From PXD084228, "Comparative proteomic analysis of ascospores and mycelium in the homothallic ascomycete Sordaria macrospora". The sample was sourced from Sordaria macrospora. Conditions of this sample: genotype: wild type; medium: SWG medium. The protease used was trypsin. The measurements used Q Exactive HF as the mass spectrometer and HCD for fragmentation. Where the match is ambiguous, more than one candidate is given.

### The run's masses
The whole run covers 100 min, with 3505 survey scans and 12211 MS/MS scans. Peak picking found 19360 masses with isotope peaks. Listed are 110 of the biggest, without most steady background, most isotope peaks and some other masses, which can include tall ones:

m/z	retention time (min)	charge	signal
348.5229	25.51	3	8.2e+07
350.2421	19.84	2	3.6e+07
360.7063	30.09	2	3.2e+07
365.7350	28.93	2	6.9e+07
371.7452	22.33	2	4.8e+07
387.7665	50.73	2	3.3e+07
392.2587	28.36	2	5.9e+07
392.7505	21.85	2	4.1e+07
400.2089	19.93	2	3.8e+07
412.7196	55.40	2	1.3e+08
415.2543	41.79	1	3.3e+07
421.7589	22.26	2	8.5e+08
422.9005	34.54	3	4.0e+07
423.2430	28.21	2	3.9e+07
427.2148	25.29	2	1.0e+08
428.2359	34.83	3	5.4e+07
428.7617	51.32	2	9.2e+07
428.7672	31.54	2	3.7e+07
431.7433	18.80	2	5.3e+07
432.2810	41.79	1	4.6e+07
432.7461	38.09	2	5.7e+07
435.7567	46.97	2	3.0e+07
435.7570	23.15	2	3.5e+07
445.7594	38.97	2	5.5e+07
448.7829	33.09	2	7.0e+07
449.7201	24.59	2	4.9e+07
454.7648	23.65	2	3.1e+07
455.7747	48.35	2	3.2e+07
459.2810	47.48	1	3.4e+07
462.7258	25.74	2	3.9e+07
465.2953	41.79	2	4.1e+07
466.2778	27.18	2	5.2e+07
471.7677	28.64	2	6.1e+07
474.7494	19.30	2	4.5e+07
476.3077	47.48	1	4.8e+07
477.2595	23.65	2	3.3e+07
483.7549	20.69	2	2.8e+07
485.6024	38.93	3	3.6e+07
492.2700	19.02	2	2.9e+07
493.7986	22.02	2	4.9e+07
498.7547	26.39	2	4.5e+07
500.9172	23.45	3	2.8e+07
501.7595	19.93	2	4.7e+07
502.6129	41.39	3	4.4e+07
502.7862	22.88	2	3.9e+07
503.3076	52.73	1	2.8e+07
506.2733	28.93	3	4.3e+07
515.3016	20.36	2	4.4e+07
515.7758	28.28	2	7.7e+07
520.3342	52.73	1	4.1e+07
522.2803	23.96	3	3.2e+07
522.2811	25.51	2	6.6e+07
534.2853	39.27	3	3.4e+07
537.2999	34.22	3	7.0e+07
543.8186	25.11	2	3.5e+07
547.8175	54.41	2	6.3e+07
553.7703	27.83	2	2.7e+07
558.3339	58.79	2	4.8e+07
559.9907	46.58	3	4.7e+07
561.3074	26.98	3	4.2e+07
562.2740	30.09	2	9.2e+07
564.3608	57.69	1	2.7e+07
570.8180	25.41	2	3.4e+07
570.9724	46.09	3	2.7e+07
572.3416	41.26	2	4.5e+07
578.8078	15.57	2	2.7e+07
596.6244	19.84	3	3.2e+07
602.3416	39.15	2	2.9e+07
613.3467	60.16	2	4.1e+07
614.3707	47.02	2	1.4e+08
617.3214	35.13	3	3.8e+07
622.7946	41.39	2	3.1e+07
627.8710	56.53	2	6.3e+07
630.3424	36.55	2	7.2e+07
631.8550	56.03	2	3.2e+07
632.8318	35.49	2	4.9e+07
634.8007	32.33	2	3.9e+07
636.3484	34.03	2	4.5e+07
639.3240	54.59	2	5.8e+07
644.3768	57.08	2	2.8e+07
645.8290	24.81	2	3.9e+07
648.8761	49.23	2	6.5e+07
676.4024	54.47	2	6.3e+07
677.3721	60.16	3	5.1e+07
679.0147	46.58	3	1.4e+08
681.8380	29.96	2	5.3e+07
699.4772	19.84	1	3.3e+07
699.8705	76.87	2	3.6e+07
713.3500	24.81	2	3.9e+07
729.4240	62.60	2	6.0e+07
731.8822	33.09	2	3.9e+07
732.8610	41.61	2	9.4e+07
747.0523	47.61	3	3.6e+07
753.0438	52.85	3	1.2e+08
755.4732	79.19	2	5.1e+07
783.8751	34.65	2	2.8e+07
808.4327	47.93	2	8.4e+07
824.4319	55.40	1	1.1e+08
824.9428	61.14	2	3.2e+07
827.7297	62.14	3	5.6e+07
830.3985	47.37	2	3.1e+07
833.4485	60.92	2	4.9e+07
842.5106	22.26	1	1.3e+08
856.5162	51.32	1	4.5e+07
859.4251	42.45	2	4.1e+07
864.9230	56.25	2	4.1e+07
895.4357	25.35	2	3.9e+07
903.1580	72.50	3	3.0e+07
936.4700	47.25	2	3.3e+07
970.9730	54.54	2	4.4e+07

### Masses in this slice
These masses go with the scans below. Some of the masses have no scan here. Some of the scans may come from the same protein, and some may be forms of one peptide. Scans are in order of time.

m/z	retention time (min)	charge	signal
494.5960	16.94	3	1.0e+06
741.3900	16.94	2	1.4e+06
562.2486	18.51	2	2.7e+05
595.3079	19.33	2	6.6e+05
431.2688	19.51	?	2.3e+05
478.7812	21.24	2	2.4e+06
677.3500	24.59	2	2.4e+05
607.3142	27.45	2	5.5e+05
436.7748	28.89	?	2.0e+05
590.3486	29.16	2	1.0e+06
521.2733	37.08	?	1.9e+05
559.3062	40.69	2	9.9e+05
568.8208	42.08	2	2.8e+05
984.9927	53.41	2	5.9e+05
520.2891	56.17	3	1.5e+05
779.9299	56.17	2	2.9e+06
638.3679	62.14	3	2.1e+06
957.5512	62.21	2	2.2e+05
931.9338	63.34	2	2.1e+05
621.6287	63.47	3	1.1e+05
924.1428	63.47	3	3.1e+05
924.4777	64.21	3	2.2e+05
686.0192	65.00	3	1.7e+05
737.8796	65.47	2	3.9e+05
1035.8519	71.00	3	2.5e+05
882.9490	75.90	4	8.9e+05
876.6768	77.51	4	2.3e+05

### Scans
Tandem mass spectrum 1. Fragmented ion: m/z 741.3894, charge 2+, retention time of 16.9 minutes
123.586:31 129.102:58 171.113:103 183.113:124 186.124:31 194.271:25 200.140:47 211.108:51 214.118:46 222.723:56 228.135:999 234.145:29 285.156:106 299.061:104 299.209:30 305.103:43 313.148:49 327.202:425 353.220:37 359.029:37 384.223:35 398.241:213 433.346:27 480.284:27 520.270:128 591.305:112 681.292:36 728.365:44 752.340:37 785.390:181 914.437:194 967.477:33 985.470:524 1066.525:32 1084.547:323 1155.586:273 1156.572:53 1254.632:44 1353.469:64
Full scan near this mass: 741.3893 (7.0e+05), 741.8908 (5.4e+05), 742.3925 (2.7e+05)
Fragment assignments:
234.145,y2
520.270,y5
591.305,y6
728.365,y7
785.390,y8
914.437,y9
985.470,y10
1084.547,y11
1155.586,y12
1254.632,y13
228.135,b2
327.202,b3
398.241,b4
129.102,y1-H2O
967.477,y10-H2O
1066.525,y11-H2O
211.108,b2-NH3
480.284,b5-NH3
200.140,a2
299.209,a3
171.113,int VA
186.124,int NV-CO
214.118,int NV
285.156,int NVA
384.223,int NVAV
Possible sequences:
1) LNVAVAEGHASQASK: high, 99%
Protein: Imidazoleglycerol-phosphate dehydratase (SMACR_03994, A0A8S8ZKN6)

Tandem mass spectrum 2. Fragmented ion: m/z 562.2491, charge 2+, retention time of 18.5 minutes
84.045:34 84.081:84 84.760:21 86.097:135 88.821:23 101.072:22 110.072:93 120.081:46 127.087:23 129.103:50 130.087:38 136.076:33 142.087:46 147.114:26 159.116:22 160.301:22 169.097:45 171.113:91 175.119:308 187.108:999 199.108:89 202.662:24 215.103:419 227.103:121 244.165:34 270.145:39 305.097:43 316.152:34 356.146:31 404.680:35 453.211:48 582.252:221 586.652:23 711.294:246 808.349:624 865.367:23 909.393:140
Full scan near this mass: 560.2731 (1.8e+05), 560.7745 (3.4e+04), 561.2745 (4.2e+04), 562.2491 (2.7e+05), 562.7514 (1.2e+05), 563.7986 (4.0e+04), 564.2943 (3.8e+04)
Fragment assignments:
175.119,y1
453.211,y3
582.252,y4
711.294,y5
356.146,y5++
808.349,y6
404.680,y6++
909.393,y7
215.103,b2
316.152,b3
187.108,a2
171.113,int TP-CO
199.108,int TP
227.103,int PE
84.045,E-H2O immonium
136.076,Y immonium
Possible sequences:
1) DVTPEEYDR: high, 99%
Protein: Putative trihydroxynaphthalene reductase (tih, A7DWM6)

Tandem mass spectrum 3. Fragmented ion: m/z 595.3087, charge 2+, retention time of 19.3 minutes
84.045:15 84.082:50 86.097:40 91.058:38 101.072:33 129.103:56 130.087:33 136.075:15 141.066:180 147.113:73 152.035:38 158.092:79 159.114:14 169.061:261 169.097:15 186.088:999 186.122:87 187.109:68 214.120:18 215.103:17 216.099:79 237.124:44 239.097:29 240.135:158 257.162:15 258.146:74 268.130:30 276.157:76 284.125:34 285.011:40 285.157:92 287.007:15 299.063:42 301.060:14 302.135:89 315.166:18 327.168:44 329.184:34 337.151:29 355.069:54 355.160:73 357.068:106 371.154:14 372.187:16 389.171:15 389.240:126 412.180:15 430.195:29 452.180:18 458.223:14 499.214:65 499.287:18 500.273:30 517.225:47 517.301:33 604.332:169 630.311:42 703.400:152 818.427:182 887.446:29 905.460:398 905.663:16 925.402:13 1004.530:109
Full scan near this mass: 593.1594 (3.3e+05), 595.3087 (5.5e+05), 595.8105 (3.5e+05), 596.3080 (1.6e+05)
Fragment assignments:
147.113,y1
276.157,y2
389.240,y3
517.301,y4
604.332,y5
703.400,y6
818.427,y7
905.460,y8
1004.530,y9
186.088,b2
285.157,b3
372.187,b4
129.103,y1-H2O
130.087,y1-NH3
258.146,y2-H2O
499.287,y4-H2O
500.273,y4-NH3
887.446,y8-H2O
169.061,b2-NH3
268.130,b3-NH3
355.160,b4-NH3
158.092,a2
257.162,a3
159.114,int VS-CO
169.097,int VS-H2O
186.122,int NV-CO
187.109,int VS
214.120,int NV
215.103,int DV
216.099,int SQ
284.125,int VSD-H2O
302.135,int VSD
315.166,int VSQ
329.184,int SQI
389.171,int SDVS
430.195,int DVSQ
458.223,int SQIE
84.045,E-H2O immonium
84.082,K-NH3 immonium
86.097,L/I immonium
101.072,Q immonium
Possible sequences:
1) ANVSDVSQIEK: high, 99%
Protein: Putative trihydroxynaphthalene reductase (tih, A7DWM6)

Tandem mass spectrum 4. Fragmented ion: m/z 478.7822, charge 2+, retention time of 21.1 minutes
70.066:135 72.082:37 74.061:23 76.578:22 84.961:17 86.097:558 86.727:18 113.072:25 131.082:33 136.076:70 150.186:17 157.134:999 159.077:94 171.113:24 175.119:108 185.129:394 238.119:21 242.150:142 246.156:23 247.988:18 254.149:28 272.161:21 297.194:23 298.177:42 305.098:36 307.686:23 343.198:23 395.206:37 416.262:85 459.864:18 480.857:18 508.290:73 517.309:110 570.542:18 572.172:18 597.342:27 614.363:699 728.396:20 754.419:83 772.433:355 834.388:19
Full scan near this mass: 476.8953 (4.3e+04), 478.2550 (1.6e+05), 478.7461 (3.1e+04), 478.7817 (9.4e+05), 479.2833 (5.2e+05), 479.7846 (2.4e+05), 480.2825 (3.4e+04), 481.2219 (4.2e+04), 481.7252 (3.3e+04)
Fragment assignments:
175.119,y1
246.156,y2
416.262,y4
517.309,y5
614.363,y6
307.686,y6++
772.433,y8
185.129,b2
242.150,b3
343.198,b4
597.342,y6-NH3
754.419,y8-H2O
157.134,a2
131.082,int GT-CO
159.077,int GT
171.113,int LG
254.149,int LGT-H2O
272.161,int LGT
70.066,P immonium
74.061,T immonium
86.097,L/I immonium
Possible sequences:
1) ALGTPTGLAR: high, 99%
Protein: Imidazoleglycerol-phosphate dehydratase (SMACR_03994, A0A8S8ZKN6)

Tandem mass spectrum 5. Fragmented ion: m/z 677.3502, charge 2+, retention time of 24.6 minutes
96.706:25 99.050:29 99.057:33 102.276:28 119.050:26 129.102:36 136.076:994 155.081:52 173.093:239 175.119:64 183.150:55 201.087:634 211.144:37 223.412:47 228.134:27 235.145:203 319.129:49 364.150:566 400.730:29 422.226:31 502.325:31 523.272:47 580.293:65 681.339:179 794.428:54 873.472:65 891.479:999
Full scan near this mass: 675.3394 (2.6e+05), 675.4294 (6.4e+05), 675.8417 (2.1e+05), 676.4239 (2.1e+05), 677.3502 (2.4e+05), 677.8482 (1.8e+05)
Fragment assignments:
422.226,y4
523.272,y5
580.293,y6
681.339,y7
794.428,y8
891.479,y9
201.087,b2
364.150,b3
129.102,y1-H2O
873.472,y9-H2O
173.093,a2
183.150,int PL-CO
211.144,int PL
136.076,Y immonium
Possible sequences:
1) AEYVPLTGTSTSK: high, 99%
Protein: ESCRT-II complex subunit VPS25 (SMACR_06323, A0A8S9A217)

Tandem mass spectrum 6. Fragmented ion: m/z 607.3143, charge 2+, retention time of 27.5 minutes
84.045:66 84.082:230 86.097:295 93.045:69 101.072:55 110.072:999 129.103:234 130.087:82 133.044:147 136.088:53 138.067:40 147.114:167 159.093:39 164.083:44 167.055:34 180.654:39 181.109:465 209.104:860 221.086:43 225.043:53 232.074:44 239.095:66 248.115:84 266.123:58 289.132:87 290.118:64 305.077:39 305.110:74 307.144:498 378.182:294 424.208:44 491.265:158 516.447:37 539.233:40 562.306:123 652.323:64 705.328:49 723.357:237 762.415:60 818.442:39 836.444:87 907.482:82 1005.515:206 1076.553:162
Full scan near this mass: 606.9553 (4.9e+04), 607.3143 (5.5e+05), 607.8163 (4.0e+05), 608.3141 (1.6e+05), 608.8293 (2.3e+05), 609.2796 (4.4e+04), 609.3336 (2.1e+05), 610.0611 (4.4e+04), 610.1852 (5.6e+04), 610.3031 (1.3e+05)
Fragment assignments:
147.114,y1
307.144,y2
378.182,y3
491.265,y4
562.306,y5
762.415,y7
1005.515,y9
1076.553,y10
209.104,b2
266.123,b3
539.233,b5
652.323,b6
723.357,b7
836.444,b8
907.482,b9
129.103,y1-H2O
130.087,y1-NH3
289.132,y2-H2O
290.118,y2-NH3
248.115,b3-H2O
818.442,b8-H2O
181.109,a2
232.074,int AC[+57.0215]
84.082,K-NH3 immonium
86.097,L/I immonium
110.072,H immonium
133.044,C(cam) immonium
159.093,W immonium
Possible sequences:
1) HAGWSLALAC[+57.0215]K: high, 99%
Protein: Imidazoleglycerol-phosphate dehydratase (SMACR_03994, A0A8S8ZKN6)

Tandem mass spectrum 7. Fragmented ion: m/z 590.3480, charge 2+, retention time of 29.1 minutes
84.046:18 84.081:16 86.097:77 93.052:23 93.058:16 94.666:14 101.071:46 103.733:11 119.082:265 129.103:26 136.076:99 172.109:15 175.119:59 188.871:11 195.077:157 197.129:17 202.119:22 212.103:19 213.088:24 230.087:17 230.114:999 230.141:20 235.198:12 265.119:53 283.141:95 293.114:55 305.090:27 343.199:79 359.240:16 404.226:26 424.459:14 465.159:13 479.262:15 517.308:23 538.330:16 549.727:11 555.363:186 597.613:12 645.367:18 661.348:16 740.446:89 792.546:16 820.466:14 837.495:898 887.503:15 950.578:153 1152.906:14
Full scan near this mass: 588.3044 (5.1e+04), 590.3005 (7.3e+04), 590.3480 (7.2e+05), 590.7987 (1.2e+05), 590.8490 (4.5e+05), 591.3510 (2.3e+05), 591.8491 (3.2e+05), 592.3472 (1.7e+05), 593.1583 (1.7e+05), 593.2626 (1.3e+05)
Fragment assignments:
175.119,y1
359.240,y3
555.363,y5
740.446,y7
837.495,y8
950.578,y9
230.114,b2
343.199,b3
538.330,y5-NH3
820.466,y8-NH3
212.103,b2-H2O
213.088,b2-NH3
479.262,b5-H2O
202.119,a2
197.129,int PV
283.141,int PGQ
84.046,Q-NH3 immonium
86.097,L/I immonium
101.071,Q immonium
Possible sequences:
1) TQLPGQPVALR: high, 99%
Protein: Manganese/iron superoxide dismutase C-terminal domain-containing protein (SMACR_00334, A0A8S9A610)

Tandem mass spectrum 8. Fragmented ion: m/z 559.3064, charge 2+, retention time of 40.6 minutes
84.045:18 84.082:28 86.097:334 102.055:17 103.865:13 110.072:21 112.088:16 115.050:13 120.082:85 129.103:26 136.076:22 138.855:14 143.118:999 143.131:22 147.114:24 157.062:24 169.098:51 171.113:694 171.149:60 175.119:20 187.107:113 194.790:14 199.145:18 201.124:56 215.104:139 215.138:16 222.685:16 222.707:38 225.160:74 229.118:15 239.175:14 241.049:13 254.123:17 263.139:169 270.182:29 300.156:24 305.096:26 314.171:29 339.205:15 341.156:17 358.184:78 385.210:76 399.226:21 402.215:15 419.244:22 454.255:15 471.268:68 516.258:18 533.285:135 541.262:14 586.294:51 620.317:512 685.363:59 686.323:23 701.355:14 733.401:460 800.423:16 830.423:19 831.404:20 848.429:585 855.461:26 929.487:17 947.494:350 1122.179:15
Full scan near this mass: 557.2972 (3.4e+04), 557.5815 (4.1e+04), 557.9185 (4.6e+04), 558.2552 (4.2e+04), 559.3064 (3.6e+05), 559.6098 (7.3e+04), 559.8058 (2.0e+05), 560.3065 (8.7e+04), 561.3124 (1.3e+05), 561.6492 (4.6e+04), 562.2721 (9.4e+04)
Fragment assignments:
263.139,y2
419.244,y3
533.285,y4
620.317,y5
733.401,y6
848.429,y7
947.494,y8
171.113,b2
270.182,b3
385.210,b4
402.215,y3-NH3
516.258,y4-NH3
830.423,y7-H2O
831.404,y7-NH3
929.487,y8-H2O
143.118,a2
171.149,int VV-CO
187.107,int VD-CO
199.145,int VV
201.124,int LS
215.104,int VD
229.118,int DL
314.171,int VVD
358.184,int SNR
471.268,int LSNR
86.097,L/I immonium
112.088,R-NH3 immonium
120.082,F immonium
Possible sequences:
1) AVVDLSNRPF: high, 99%
Protein: Imidazoleglycerol-phosphate dehydratase (SMACR_03994, A0A8S8ZKN6)

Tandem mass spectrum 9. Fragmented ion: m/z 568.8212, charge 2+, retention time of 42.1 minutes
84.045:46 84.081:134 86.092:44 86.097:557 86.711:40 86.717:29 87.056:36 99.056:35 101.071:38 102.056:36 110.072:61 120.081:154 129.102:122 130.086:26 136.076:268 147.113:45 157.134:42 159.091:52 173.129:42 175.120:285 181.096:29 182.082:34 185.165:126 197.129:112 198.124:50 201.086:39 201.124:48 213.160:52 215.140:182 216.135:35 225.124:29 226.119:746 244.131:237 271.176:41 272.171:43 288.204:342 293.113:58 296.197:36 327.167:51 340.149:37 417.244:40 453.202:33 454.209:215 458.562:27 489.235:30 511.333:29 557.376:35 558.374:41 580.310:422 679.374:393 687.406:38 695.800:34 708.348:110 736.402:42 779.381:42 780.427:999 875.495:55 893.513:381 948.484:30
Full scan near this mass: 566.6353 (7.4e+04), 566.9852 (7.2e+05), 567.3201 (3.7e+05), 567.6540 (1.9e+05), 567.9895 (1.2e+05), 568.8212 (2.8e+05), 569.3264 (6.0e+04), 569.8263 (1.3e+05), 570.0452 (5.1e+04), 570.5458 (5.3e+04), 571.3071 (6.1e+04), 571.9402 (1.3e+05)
Fragment assignments:
175.120,y1
288.204,y2
417.244,y3
580.310,y4
679.374,y5
780.427,y6
893.513,y7
244.131,b3
271.176,y2-NH3
875.495,y7-H2O
226.119,b3-H2O
216.135,a3
173.129,int TV-CO
185.165,int VL-CO
197.129,int LT-H2O
201.124,int TV
213.160,int VL
215.140,int LT
293.113,int YE
84.045,E-H2O immonium
86.097,L/I immonium
102.056,E immonium
136.076,Y immonium
Possible sequences:
1) GSVLTVYELR: high, 99%
Protein: ESCRT-II complex subunit VPS25 (SMACR_06323, A0A8S9A217)

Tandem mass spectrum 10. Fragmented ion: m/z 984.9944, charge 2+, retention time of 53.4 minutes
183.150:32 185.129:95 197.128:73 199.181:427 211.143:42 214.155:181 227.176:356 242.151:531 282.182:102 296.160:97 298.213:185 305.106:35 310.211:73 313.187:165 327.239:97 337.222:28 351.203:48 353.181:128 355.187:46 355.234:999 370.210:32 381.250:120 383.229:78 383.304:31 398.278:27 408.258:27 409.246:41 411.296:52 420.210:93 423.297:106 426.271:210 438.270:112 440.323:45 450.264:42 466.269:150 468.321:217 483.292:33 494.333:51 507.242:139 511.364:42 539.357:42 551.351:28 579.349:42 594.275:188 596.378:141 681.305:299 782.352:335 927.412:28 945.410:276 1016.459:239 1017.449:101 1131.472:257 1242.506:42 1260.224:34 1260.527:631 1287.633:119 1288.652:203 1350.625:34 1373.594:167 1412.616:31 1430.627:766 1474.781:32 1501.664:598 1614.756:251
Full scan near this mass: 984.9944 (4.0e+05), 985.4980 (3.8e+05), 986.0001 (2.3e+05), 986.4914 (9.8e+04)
Fragment assignments: no assignments
Possible sequences: unassigned

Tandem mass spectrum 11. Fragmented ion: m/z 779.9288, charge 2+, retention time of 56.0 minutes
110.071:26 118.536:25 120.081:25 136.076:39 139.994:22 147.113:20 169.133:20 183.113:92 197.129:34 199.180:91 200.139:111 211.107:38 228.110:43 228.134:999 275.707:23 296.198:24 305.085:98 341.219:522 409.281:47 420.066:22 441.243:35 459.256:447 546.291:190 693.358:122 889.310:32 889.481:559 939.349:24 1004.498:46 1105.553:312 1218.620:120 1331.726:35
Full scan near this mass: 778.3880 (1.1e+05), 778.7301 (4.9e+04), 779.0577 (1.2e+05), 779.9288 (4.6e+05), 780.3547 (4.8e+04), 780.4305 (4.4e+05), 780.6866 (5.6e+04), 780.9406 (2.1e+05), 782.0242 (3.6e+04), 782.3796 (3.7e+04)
Fragment assignments:
147.113,y1
459.256,y5
546.291,y6
693.358,y7
889.481,y9
1004.498,y10
1105.553,y11
1218.620,y12
1331.726,y13
228.134,b2
341.219,b3
441.243,y5-H2O
211.107,b2-NH3
200.139,a2
169.133,int PV-CO
197.129,int PV
120.081,F immonium
Possible sequences:
1) INLITDPVFSPGGTK: high, 99%
Protein: Metallo-beta-lactamase domain-containing protein (SMACR_00316, A0A8S9A562)

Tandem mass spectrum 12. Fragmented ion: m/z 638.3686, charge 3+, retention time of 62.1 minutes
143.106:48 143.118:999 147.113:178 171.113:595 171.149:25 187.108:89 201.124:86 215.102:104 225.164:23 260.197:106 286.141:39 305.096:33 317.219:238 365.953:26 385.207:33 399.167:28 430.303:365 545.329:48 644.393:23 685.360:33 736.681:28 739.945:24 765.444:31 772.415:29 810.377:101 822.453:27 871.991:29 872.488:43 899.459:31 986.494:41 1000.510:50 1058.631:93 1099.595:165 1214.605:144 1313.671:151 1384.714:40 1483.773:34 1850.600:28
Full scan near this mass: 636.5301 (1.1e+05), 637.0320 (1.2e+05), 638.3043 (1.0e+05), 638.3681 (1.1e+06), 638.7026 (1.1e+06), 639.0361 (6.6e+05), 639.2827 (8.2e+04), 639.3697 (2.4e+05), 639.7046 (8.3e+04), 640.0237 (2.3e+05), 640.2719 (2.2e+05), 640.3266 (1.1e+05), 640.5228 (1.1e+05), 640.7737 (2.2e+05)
Relative to scan 8, this peptide measures about 795.49 Da heavier. The peaks in common include that scan's b2 and b4. Moved by the same mass: that scan's y2 to 1058.631 (y10 here).
Fragment assignments:
147.113,y1
260.197,y2
317.219,y3
430.303,y4
545.329,y5
644.393,y6
1058.631,y10
822.453,y15++
871.991,y16++
171.113,b2
385.207,b4
1099.595,b10
1483.773,b14
143.118,a2
187.108,int VD-CO
201.124,int LS
215.102,int VD
286.141,int DLG
872.488,y16++ M+1
Possible sequences:
1) AVVDLSNRPFAVVDLGLK: high, 99%
Protein: Imidazoleglycerol-phosphate dehydratase (SMACR_03994, A0A8S8ZKN6)

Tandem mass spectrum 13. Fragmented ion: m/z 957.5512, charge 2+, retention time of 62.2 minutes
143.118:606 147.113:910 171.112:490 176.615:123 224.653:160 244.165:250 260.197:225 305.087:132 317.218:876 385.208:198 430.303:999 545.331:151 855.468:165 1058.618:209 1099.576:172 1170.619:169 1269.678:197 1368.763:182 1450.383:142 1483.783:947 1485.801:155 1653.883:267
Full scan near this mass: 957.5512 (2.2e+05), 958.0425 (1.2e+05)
Fragment assignments:
147.113,y1
260.197,y2
317.218,y3
430.303,y4
545.331,y5
1058.618,y10
171.112,b2
385.208,b4
855.468,b8
1099.576,b10
1170.619,b11
1269.678,b12
1368.763,b13
1483.783,b14
1653.883,b16
143.118,a2
Possible sequences:
1) AVVDLSNRPFAVVDLGLK picked at isotope +1: high, 99%
Protein: Imidazoleglycerol-phosphate dehydratase (SMACR_03994, A0A8S8ZKN6)

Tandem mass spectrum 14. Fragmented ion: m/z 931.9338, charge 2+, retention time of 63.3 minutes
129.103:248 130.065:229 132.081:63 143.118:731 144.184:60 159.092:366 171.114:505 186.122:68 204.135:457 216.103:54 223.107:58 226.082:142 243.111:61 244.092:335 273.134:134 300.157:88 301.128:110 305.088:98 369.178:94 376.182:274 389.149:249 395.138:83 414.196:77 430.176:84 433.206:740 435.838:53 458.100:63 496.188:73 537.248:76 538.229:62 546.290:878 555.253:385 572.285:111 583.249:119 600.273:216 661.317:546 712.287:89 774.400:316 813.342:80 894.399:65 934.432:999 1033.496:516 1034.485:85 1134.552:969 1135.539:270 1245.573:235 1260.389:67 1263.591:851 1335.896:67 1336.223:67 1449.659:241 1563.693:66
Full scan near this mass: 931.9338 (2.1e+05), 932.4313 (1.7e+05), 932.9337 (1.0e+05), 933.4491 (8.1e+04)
Fragment assignments:
204.135,y2
376.182,y4
433.206,y5
546.290,y6
661.317,y7
774.400,y8
934.432,y9
1033.496,y10
1134.552,y11
1263.591,y12
1449.659,y13
1563.693,y14
171.114,b2
300.157,b3
414.196,b4
600.273,b5
129.103,y1-H2O
186.122,y2-H2O
1245.573,y12-H2O
583.249,b5-NH3
712.287,b6-NH3
813.342,b7-NH3
143.118,a2
572.285,a5
226.082,int EN-H2O
244.092,int EN
273.134,int NW-CO
301.128,int NW
389.149,int C[+57.0215]LD
430.176,int ENW
159.092,W immonium
Possible sequences:
1) GLENWETVC[+57.0215]LDLGGDGK: high, 99%
Protein: Metallo-beta-lactamase domain-containing protein (SMACR_00316, A0A8S9A562)

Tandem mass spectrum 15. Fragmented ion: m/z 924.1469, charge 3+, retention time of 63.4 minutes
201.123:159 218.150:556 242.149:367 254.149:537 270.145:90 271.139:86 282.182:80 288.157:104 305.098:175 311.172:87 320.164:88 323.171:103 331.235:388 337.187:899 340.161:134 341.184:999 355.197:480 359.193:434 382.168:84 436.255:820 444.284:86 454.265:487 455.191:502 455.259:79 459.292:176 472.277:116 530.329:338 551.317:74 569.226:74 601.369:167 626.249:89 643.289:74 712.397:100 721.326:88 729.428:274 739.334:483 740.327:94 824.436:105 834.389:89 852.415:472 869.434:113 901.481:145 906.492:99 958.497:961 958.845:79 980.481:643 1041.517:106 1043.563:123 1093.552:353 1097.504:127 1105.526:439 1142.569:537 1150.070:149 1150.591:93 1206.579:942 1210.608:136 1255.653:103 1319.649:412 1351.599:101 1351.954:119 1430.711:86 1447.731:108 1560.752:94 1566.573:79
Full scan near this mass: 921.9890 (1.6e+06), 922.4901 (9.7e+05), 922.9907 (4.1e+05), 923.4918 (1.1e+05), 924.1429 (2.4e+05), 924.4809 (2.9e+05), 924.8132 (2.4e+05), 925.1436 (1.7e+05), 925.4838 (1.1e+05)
Fragment assignments:
218.150,y2
331.235,y3
459.292,y4
530.329,y5
601.369,y6
729.428,y7
901.481,y9
958.497,y10
1105.526,y11
1206.579,y12
1319.649,y13
1447.731,y14
980.481,y20++
1150.070,y25++
359.193,b4
472.277,b5
1210.608,b15
201.123,y2-NH3
712.397,y7-NH3
1430.711,y14-NH3
254.149,b3-H2O
341.184,b4-H2O
454.265,b5-H2O
551.317,b6-H2O
444.284,a5
242.149,int LQ
270.145,int TVS-H2O
271.139,int QAA
288.157,int TVS
340.161,int PGGGA
355.197,int SLPG
455.191,int PGGGAD
Possible sequences:
1) ATVSLPGGGADGGGLLQITM[+15.9949]GGDQAAQLAK: high, 99%
Protein: Metallo-beta-lactamase domain-containing protein (SMACR_00316, A0A8S9A562)

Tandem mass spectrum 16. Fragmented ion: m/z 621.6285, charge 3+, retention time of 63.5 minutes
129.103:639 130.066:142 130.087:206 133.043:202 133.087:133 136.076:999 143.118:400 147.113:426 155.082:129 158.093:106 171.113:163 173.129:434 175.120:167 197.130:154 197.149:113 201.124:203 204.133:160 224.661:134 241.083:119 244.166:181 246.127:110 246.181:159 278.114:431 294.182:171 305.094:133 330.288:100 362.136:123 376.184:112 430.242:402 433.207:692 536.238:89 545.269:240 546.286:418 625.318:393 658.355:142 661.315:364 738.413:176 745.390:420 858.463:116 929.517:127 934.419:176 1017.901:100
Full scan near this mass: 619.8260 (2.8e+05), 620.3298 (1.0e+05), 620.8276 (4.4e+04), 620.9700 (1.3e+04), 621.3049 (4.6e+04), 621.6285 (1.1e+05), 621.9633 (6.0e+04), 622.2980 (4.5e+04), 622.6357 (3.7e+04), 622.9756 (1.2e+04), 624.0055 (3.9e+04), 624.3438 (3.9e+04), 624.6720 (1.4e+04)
The same neutral mass as scan 14, in a different charge state and at about the same time. Recurring here: that scan's b2, y2, y4, y5, y6, y7 and y9.
Fragment assignments:
147.113,y1
204.133,y2
376.184,y4
433.207,y5
546.286,y6
661.315,y7
934.419,y9
171.113,b2
129.103,y1-H2O
130.087,y1-NH3
143.118,a2
133.043,C(cam) immonium
Possible sequences:
1) GLENWETVC[+57.0215]LDLGGDGK: high, 99%
Protein: Metallo-beta-lactamase domain-containing protein (SMACR_00316, A0A8S9A562)

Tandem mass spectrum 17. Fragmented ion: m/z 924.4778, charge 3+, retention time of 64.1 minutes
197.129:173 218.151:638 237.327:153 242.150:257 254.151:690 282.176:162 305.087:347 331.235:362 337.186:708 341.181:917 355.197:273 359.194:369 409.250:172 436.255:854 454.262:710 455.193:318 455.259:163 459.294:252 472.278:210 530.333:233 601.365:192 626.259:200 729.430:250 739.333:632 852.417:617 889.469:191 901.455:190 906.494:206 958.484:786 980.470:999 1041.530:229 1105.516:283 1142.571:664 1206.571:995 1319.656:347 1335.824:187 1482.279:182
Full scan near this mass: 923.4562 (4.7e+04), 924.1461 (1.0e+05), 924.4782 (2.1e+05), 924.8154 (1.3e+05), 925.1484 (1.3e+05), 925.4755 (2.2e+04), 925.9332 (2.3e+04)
Fragment assignments:
218.151,y2
331.235,y3
459.294,y4
530.333,y5
601.365,y6
729.430,y7
958.484,y10
1105.516,y11
1206.571,y12
1319.656,y13
359.194,b4
472.278,b5
1041.530,y11-CH4SO
254.151,b3-H2O
341.181,b4-H2O
454.262,b5-H2O
242.150,int LQ
355.197,int SLPG
455.193,int PGGGAD
Possible sequences:
1) ATVSLPGGGADGGGLLQITM[+15.9949]GGDQAAQLAK picked at isotope +1: fairly high, 90%
Protein: Metallo-beta-lactamase domain-containing protein (SMACR_00316, A0A8S9A562)

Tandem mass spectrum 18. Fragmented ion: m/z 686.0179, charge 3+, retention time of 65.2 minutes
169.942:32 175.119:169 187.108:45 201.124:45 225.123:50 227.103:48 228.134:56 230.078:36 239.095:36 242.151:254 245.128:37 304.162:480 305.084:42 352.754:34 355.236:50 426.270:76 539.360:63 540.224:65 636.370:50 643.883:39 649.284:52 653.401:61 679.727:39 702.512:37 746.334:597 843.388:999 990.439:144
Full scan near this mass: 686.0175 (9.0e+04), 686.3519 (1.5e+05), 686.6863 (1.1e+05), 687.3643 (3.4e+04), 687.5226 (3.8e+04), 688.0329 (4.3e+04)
Fragment assignments:
175.119,y1
304.162,y2
649.284,y5
746.334,y6
843.388,y7
242.151,b2
355.236,b3
426.270,b4
539.360,b5
653.401,b6
225.123,b2-NH3
636.370,b6-NH3
227.103,int PE
228.134,int LN
230.078,int DGG
245.128,int FP
Possible sequences:
1) IQIALNLDGGAFPPETDER: high, 99%
Protein: Imidazoleglycerol-phosphate dehydratase (SMACR_03994, A0A8S8ZKN6)

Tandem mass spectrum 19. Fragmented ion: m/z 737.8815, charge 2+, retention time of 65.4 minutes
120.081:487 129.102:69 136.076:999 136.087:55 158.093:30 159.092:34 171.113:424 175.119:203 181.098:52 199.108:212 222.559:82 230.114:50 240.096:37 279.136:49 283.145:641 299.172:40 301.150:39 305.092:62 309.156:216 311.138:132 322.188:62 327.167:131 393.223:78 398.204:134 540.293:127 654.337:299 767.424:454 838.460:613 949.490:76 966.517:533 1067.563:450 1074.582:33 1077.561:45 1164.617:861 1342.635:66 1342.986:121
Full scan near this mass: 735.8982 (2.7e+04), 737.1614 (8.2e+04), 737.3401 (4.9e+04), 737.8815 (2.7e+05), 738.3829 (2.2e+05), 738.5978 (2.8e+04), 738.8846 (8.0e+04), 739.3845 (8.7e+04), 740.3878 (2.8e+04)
Fragment assignments:
175.119,y1
322.188,y2
393.223,y3
540.293,y4
654.337,y5
767.424,y6
838.460,y7
966.517,y8
1067.563,y9
1164.617,y10
311.138,b2
158.093,y1-NH3
949.490,y8-NH3
283.145,a2
171.113,int PT-CO
181.098,int PT-H2O
199.108,int PT
230.114,int TQ
299.172,int ALN
301.150,int TQA
309.156,int PTQ-H2O
327.167,int PTQ
398.204,int PTQA
120.081,F immonium
136.076,Y immonium
Possible sequences:
1) YFPTQALNFAFR: high, 99%
Protein: ADP/ATP translocase (SMACR_08176, A0A8S8ZKH8)

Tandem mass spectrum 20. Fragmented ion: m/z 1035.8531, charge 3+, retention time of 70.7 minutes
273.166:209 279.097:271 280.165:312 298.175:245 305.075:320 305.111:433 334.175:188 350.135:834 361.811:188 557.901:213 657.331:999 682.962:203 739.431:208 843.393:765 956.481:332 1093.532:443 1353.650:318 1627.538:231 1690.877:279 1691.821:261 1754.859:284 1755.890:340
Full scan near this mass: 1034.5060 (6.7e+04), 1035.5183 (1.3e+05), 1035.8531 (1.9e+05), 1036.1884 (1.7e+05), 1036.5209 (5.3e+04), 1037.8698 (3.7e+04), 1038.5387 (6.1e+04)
Fragment assignments:
657.331,y6
843.393,y8
956.481,y9
1093.532,y10
1353.650,y12
1754.859,y17
334.175,b3
279.097,int DY
280.165,int PLS-H2O
298.175,int PLS
350.135,int SFD
Possible sequences:
1) VSFDYPLSITNIGTATAM[+15.9949]IHLGEPSSPNR picked at isotope +1: fairly high, 85%
2) VSFDYPLSITN[+0.9840]IGTATAM[+15.9949]IHLGEPSSPNR: very low, 5%
Protein: Metallo-beta-lactamase domain-containing protein (SMACR_00316, A0A8S9A562)

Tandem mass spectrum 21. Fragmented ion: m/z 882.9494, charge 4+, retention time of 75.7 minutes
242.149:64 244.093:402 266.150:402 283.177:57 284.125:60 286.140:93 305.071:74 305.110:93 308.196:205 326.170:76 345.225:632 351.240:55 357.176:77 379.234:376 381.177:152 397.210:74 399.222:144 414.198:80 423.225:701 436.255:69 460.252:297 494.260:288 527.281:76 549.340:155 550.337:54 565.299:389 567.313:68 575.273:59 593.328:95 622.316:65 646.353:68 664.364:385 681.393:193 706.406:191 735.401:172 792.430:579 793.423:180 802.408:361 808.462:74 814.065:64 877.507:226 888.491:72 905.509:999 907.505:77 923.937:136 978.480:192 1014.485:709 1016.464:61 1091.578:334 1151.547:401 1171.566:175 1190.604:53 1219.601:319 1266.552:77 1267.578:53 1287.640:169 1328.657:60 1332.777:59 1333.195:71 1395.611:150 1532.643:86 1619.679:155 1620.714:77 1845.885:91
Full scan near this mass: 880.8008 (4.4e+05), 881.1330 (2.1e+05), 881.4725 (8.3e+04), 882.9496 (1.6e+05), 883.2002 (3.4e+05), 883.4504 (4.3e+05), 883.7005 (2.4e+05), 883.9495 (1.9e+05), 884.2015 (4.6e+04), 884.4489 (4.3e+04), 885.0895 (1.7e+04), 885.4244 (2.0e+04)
Fragment assignments:
345.225,y3
460.252,y4
575.273,y5
802.408,y7
1014.485,y9
1151.547,y10
1266.552,y11
1395.611,y12
1532.643,y13
1619.679,y14
1845.885,y16
1219.601,y22++
284.125,b3
381.177,b4
565.299,b6
622.316,b7
735.401,b8
978.480,b10
1091.578,b11
242.149,int ALG
266.150,int PPA
286.140,int GLD
308.196,int LPP
326.170,int PID
357.176,int LDQ
379.234,int PPAL
397.210,int PIDA
399.222,int LGLD
414.198,int GLDQ
423.225,int PPID
436.255,int QLPP
494.260,int PPIDA
549.340,int PPALGL
567.313,int PALGLD
593.328,int PPIDAV
Possible sequences:
1) ADPPALGLDQLPPIDAVLLSHEDHPDNLDDLGR: high, 98%
Protein: Metallo-beta-lactamase domain-containing protein (SMACR_00316, A0A8S9A562)

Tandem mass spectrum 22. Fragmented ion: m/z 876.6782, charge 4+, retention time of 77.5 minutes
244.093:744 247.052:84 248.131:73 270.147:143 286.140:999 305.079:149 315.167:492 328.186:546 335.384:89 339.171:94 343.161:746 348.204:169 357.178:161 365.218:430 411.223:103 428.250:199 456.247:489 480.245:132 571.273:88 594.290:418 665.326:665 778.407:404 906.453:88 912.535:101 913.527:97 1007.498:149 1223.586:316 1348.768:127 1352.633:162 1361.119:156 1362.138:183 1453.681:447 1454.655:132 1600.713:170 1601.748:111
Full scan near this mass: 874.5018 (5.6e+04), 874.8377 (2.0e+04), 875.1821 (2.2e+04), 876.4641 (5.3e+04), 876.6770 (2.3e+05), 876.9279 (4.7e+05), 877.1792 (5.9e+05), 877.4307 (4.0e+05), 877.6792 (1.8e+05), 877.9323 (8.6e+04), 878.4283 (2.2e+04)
Fragment assignments:
365.218,y3
480.245,y4
594.290,y5
665.326,y6
778.407,y7
1223.586,y11
1352.633,y12
1453.681,y13
1361.119,y23++
286.140,b3
357.178,b4
571.273,b6
339.171,b4-H2O
244.093,int GAD
328.186,int DVI
343.161,int GADV
348.204,int PLH
Possible sequences:
1) DIGADVIVPLHFESWSHFTESETQLANDFAK: fairly high, 90%
Protein: Metallo-beta-lactamase domain-containing protein (SMACR_00316, A0A8S9A562)

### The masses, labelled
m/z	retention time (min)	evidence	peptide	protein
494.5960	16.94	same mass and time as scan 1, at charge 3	LNVAVAEGHASQASK	Imidazoleglycerol-phosphate dehydratase (A0A8S8ZKN6)
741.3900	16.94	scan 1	LNVAVAEGHASQASK	Imidazoleglycerol-phosphate dehydratase (A0A8S8ZKN6)
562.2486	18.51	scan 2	DVTPEEYDR	tih
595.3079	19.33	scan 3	ANVSDVSQIEK	tih
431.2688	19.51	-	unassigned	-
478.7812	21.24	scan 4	ALGTPTGLAR	Imidazoleglycerol-phosphate dehydratase (A0A8S8ZKN6)
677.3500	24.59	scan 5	AEYVPLTGTSTSK	ESCRT-II complex subunit VPS25 (A0A8S9A217)
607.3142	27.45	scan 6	HAGWSLALAC[+57.0215]K	Imidazoleglycerol-phosphate dehydratase (A0A8S8ZKN6)
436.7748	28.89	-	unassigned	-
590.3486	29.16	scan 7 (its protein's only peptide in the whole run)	TQLPGQPVALR	Manganese/iron superoxide dismutase C-terminal domain-containing protein (A0A8S9A610) (rests on one peptide)
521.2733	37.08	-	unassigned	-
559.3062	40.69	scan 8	AVVDLSNRPF	Imidazoleglycerol-phosphate dehydratase (A0A8S8ZKN6)
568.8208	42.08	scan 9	GSVLTVYELR	ESCRT-II complex subunit VPS25 (A0A8S9A217)
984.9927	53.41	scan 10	unassigned	-
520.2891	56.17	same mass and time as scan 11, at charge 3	INLITDPVFSPGGTK	Metallo-beta-lactamase domain-containing protein (A0A8S9A562)
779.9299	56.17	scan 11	INLITDPVFSPGGTK	Metallo-beta-lactamase domain-containing protein (A0A8S9A562)
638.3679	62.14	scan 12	AVVDLSNRPFAVVDLGLK	Imidazoleglycerol-phosphate dehydratase (A0A8S8ZKN6)
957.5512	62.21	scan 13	AVVDLSNRPFAVVDLGLK picked at isotope +1	Imidazoleglycerol-phosphate dehydratase (A0A8S8ZKN6)
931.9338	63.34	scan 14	GLENWETVC[+57.0215]LDLGGDGK	Metallo-beta-lactamase domain-containing protein (A0A8S9A562)
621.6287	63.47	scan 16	GLENWETVC[+57.0215]LDLGGDGK	Metallo-beta-lactamase domain-containing protein (A0A8S9A562)
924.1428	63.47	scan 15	ATVSLPGGGADGGGLLQITM[+15.9949]GGDQAAQLAK	Metallo-beta-lactamase domain-containing protein (A0A8S9A562)
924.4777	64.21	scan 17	ATVSLPGGGADGGGLLQITM[+15.9949]GGDQAAQLAK picked at isotope +1	Metallo-beta-lactamase domain-containing protein (A0A8S9A562)
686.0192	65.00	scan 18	IQIALNLDGGAFPPETDER	Imidazoleglycerol-phosphate dehydratase (A0A8S8ZKN6)
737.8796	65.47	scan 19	YFPTQALNFAFR	ADP/ATP translocase (A0A8S8ZKH8)
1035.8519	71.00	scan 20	VSFDYPLSITNIGTATAM[+15.9949]IHLGEPSSPNR picked at isotope +1	Metallo-beta-lactamase domain-containing protein (A0A8S9A562)
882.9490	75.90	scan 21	ADPPALGLDQLPPIDAVLLSHEDHPDNLDDLGR	Metallo-beta-lactamase domain-containing protein (A0A8S9A562)
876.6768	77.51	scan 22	DIGADVIVPLHFESWSHFTESETQLANDFAK	Metallo-beta-lactamase domain-containing protein (A0A8S9A562)

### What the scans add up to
- Scans 1, 4, 6, 8, 12, 13 and 18: 6 peptides of Imidazoleglycerol-phosphate dehydratase (SMACR_03994, A0A8S8ZKN6). These scans cover residues 22-55, 78-88, 113-122 and 137-154 of its 229 residues.
- Scans 2 and 3: 2 peptides of Putative trihydroxynaphthalene reductase (tih, A7DWM6). These scans cover residues 86-96 and 125-133 of its 282 residues.
- Scans 5 and 9: 2 peptides of ESCRT-II complex subunit VPS25 (SMACR_06323, A0A8S9A217). These scans cover residues 121-133 and 179-188 of its 234 residues.
- Scans 11, 14, 15, 16, 17, 20, 21 and 22: 6 peptides of Metallo-beta-lactamase domain-containing protein (SMACR_00316, A0A8S9A562). These scans cover residues 6-49, 60-92, 118-134 and 207-267 of its 286 residues.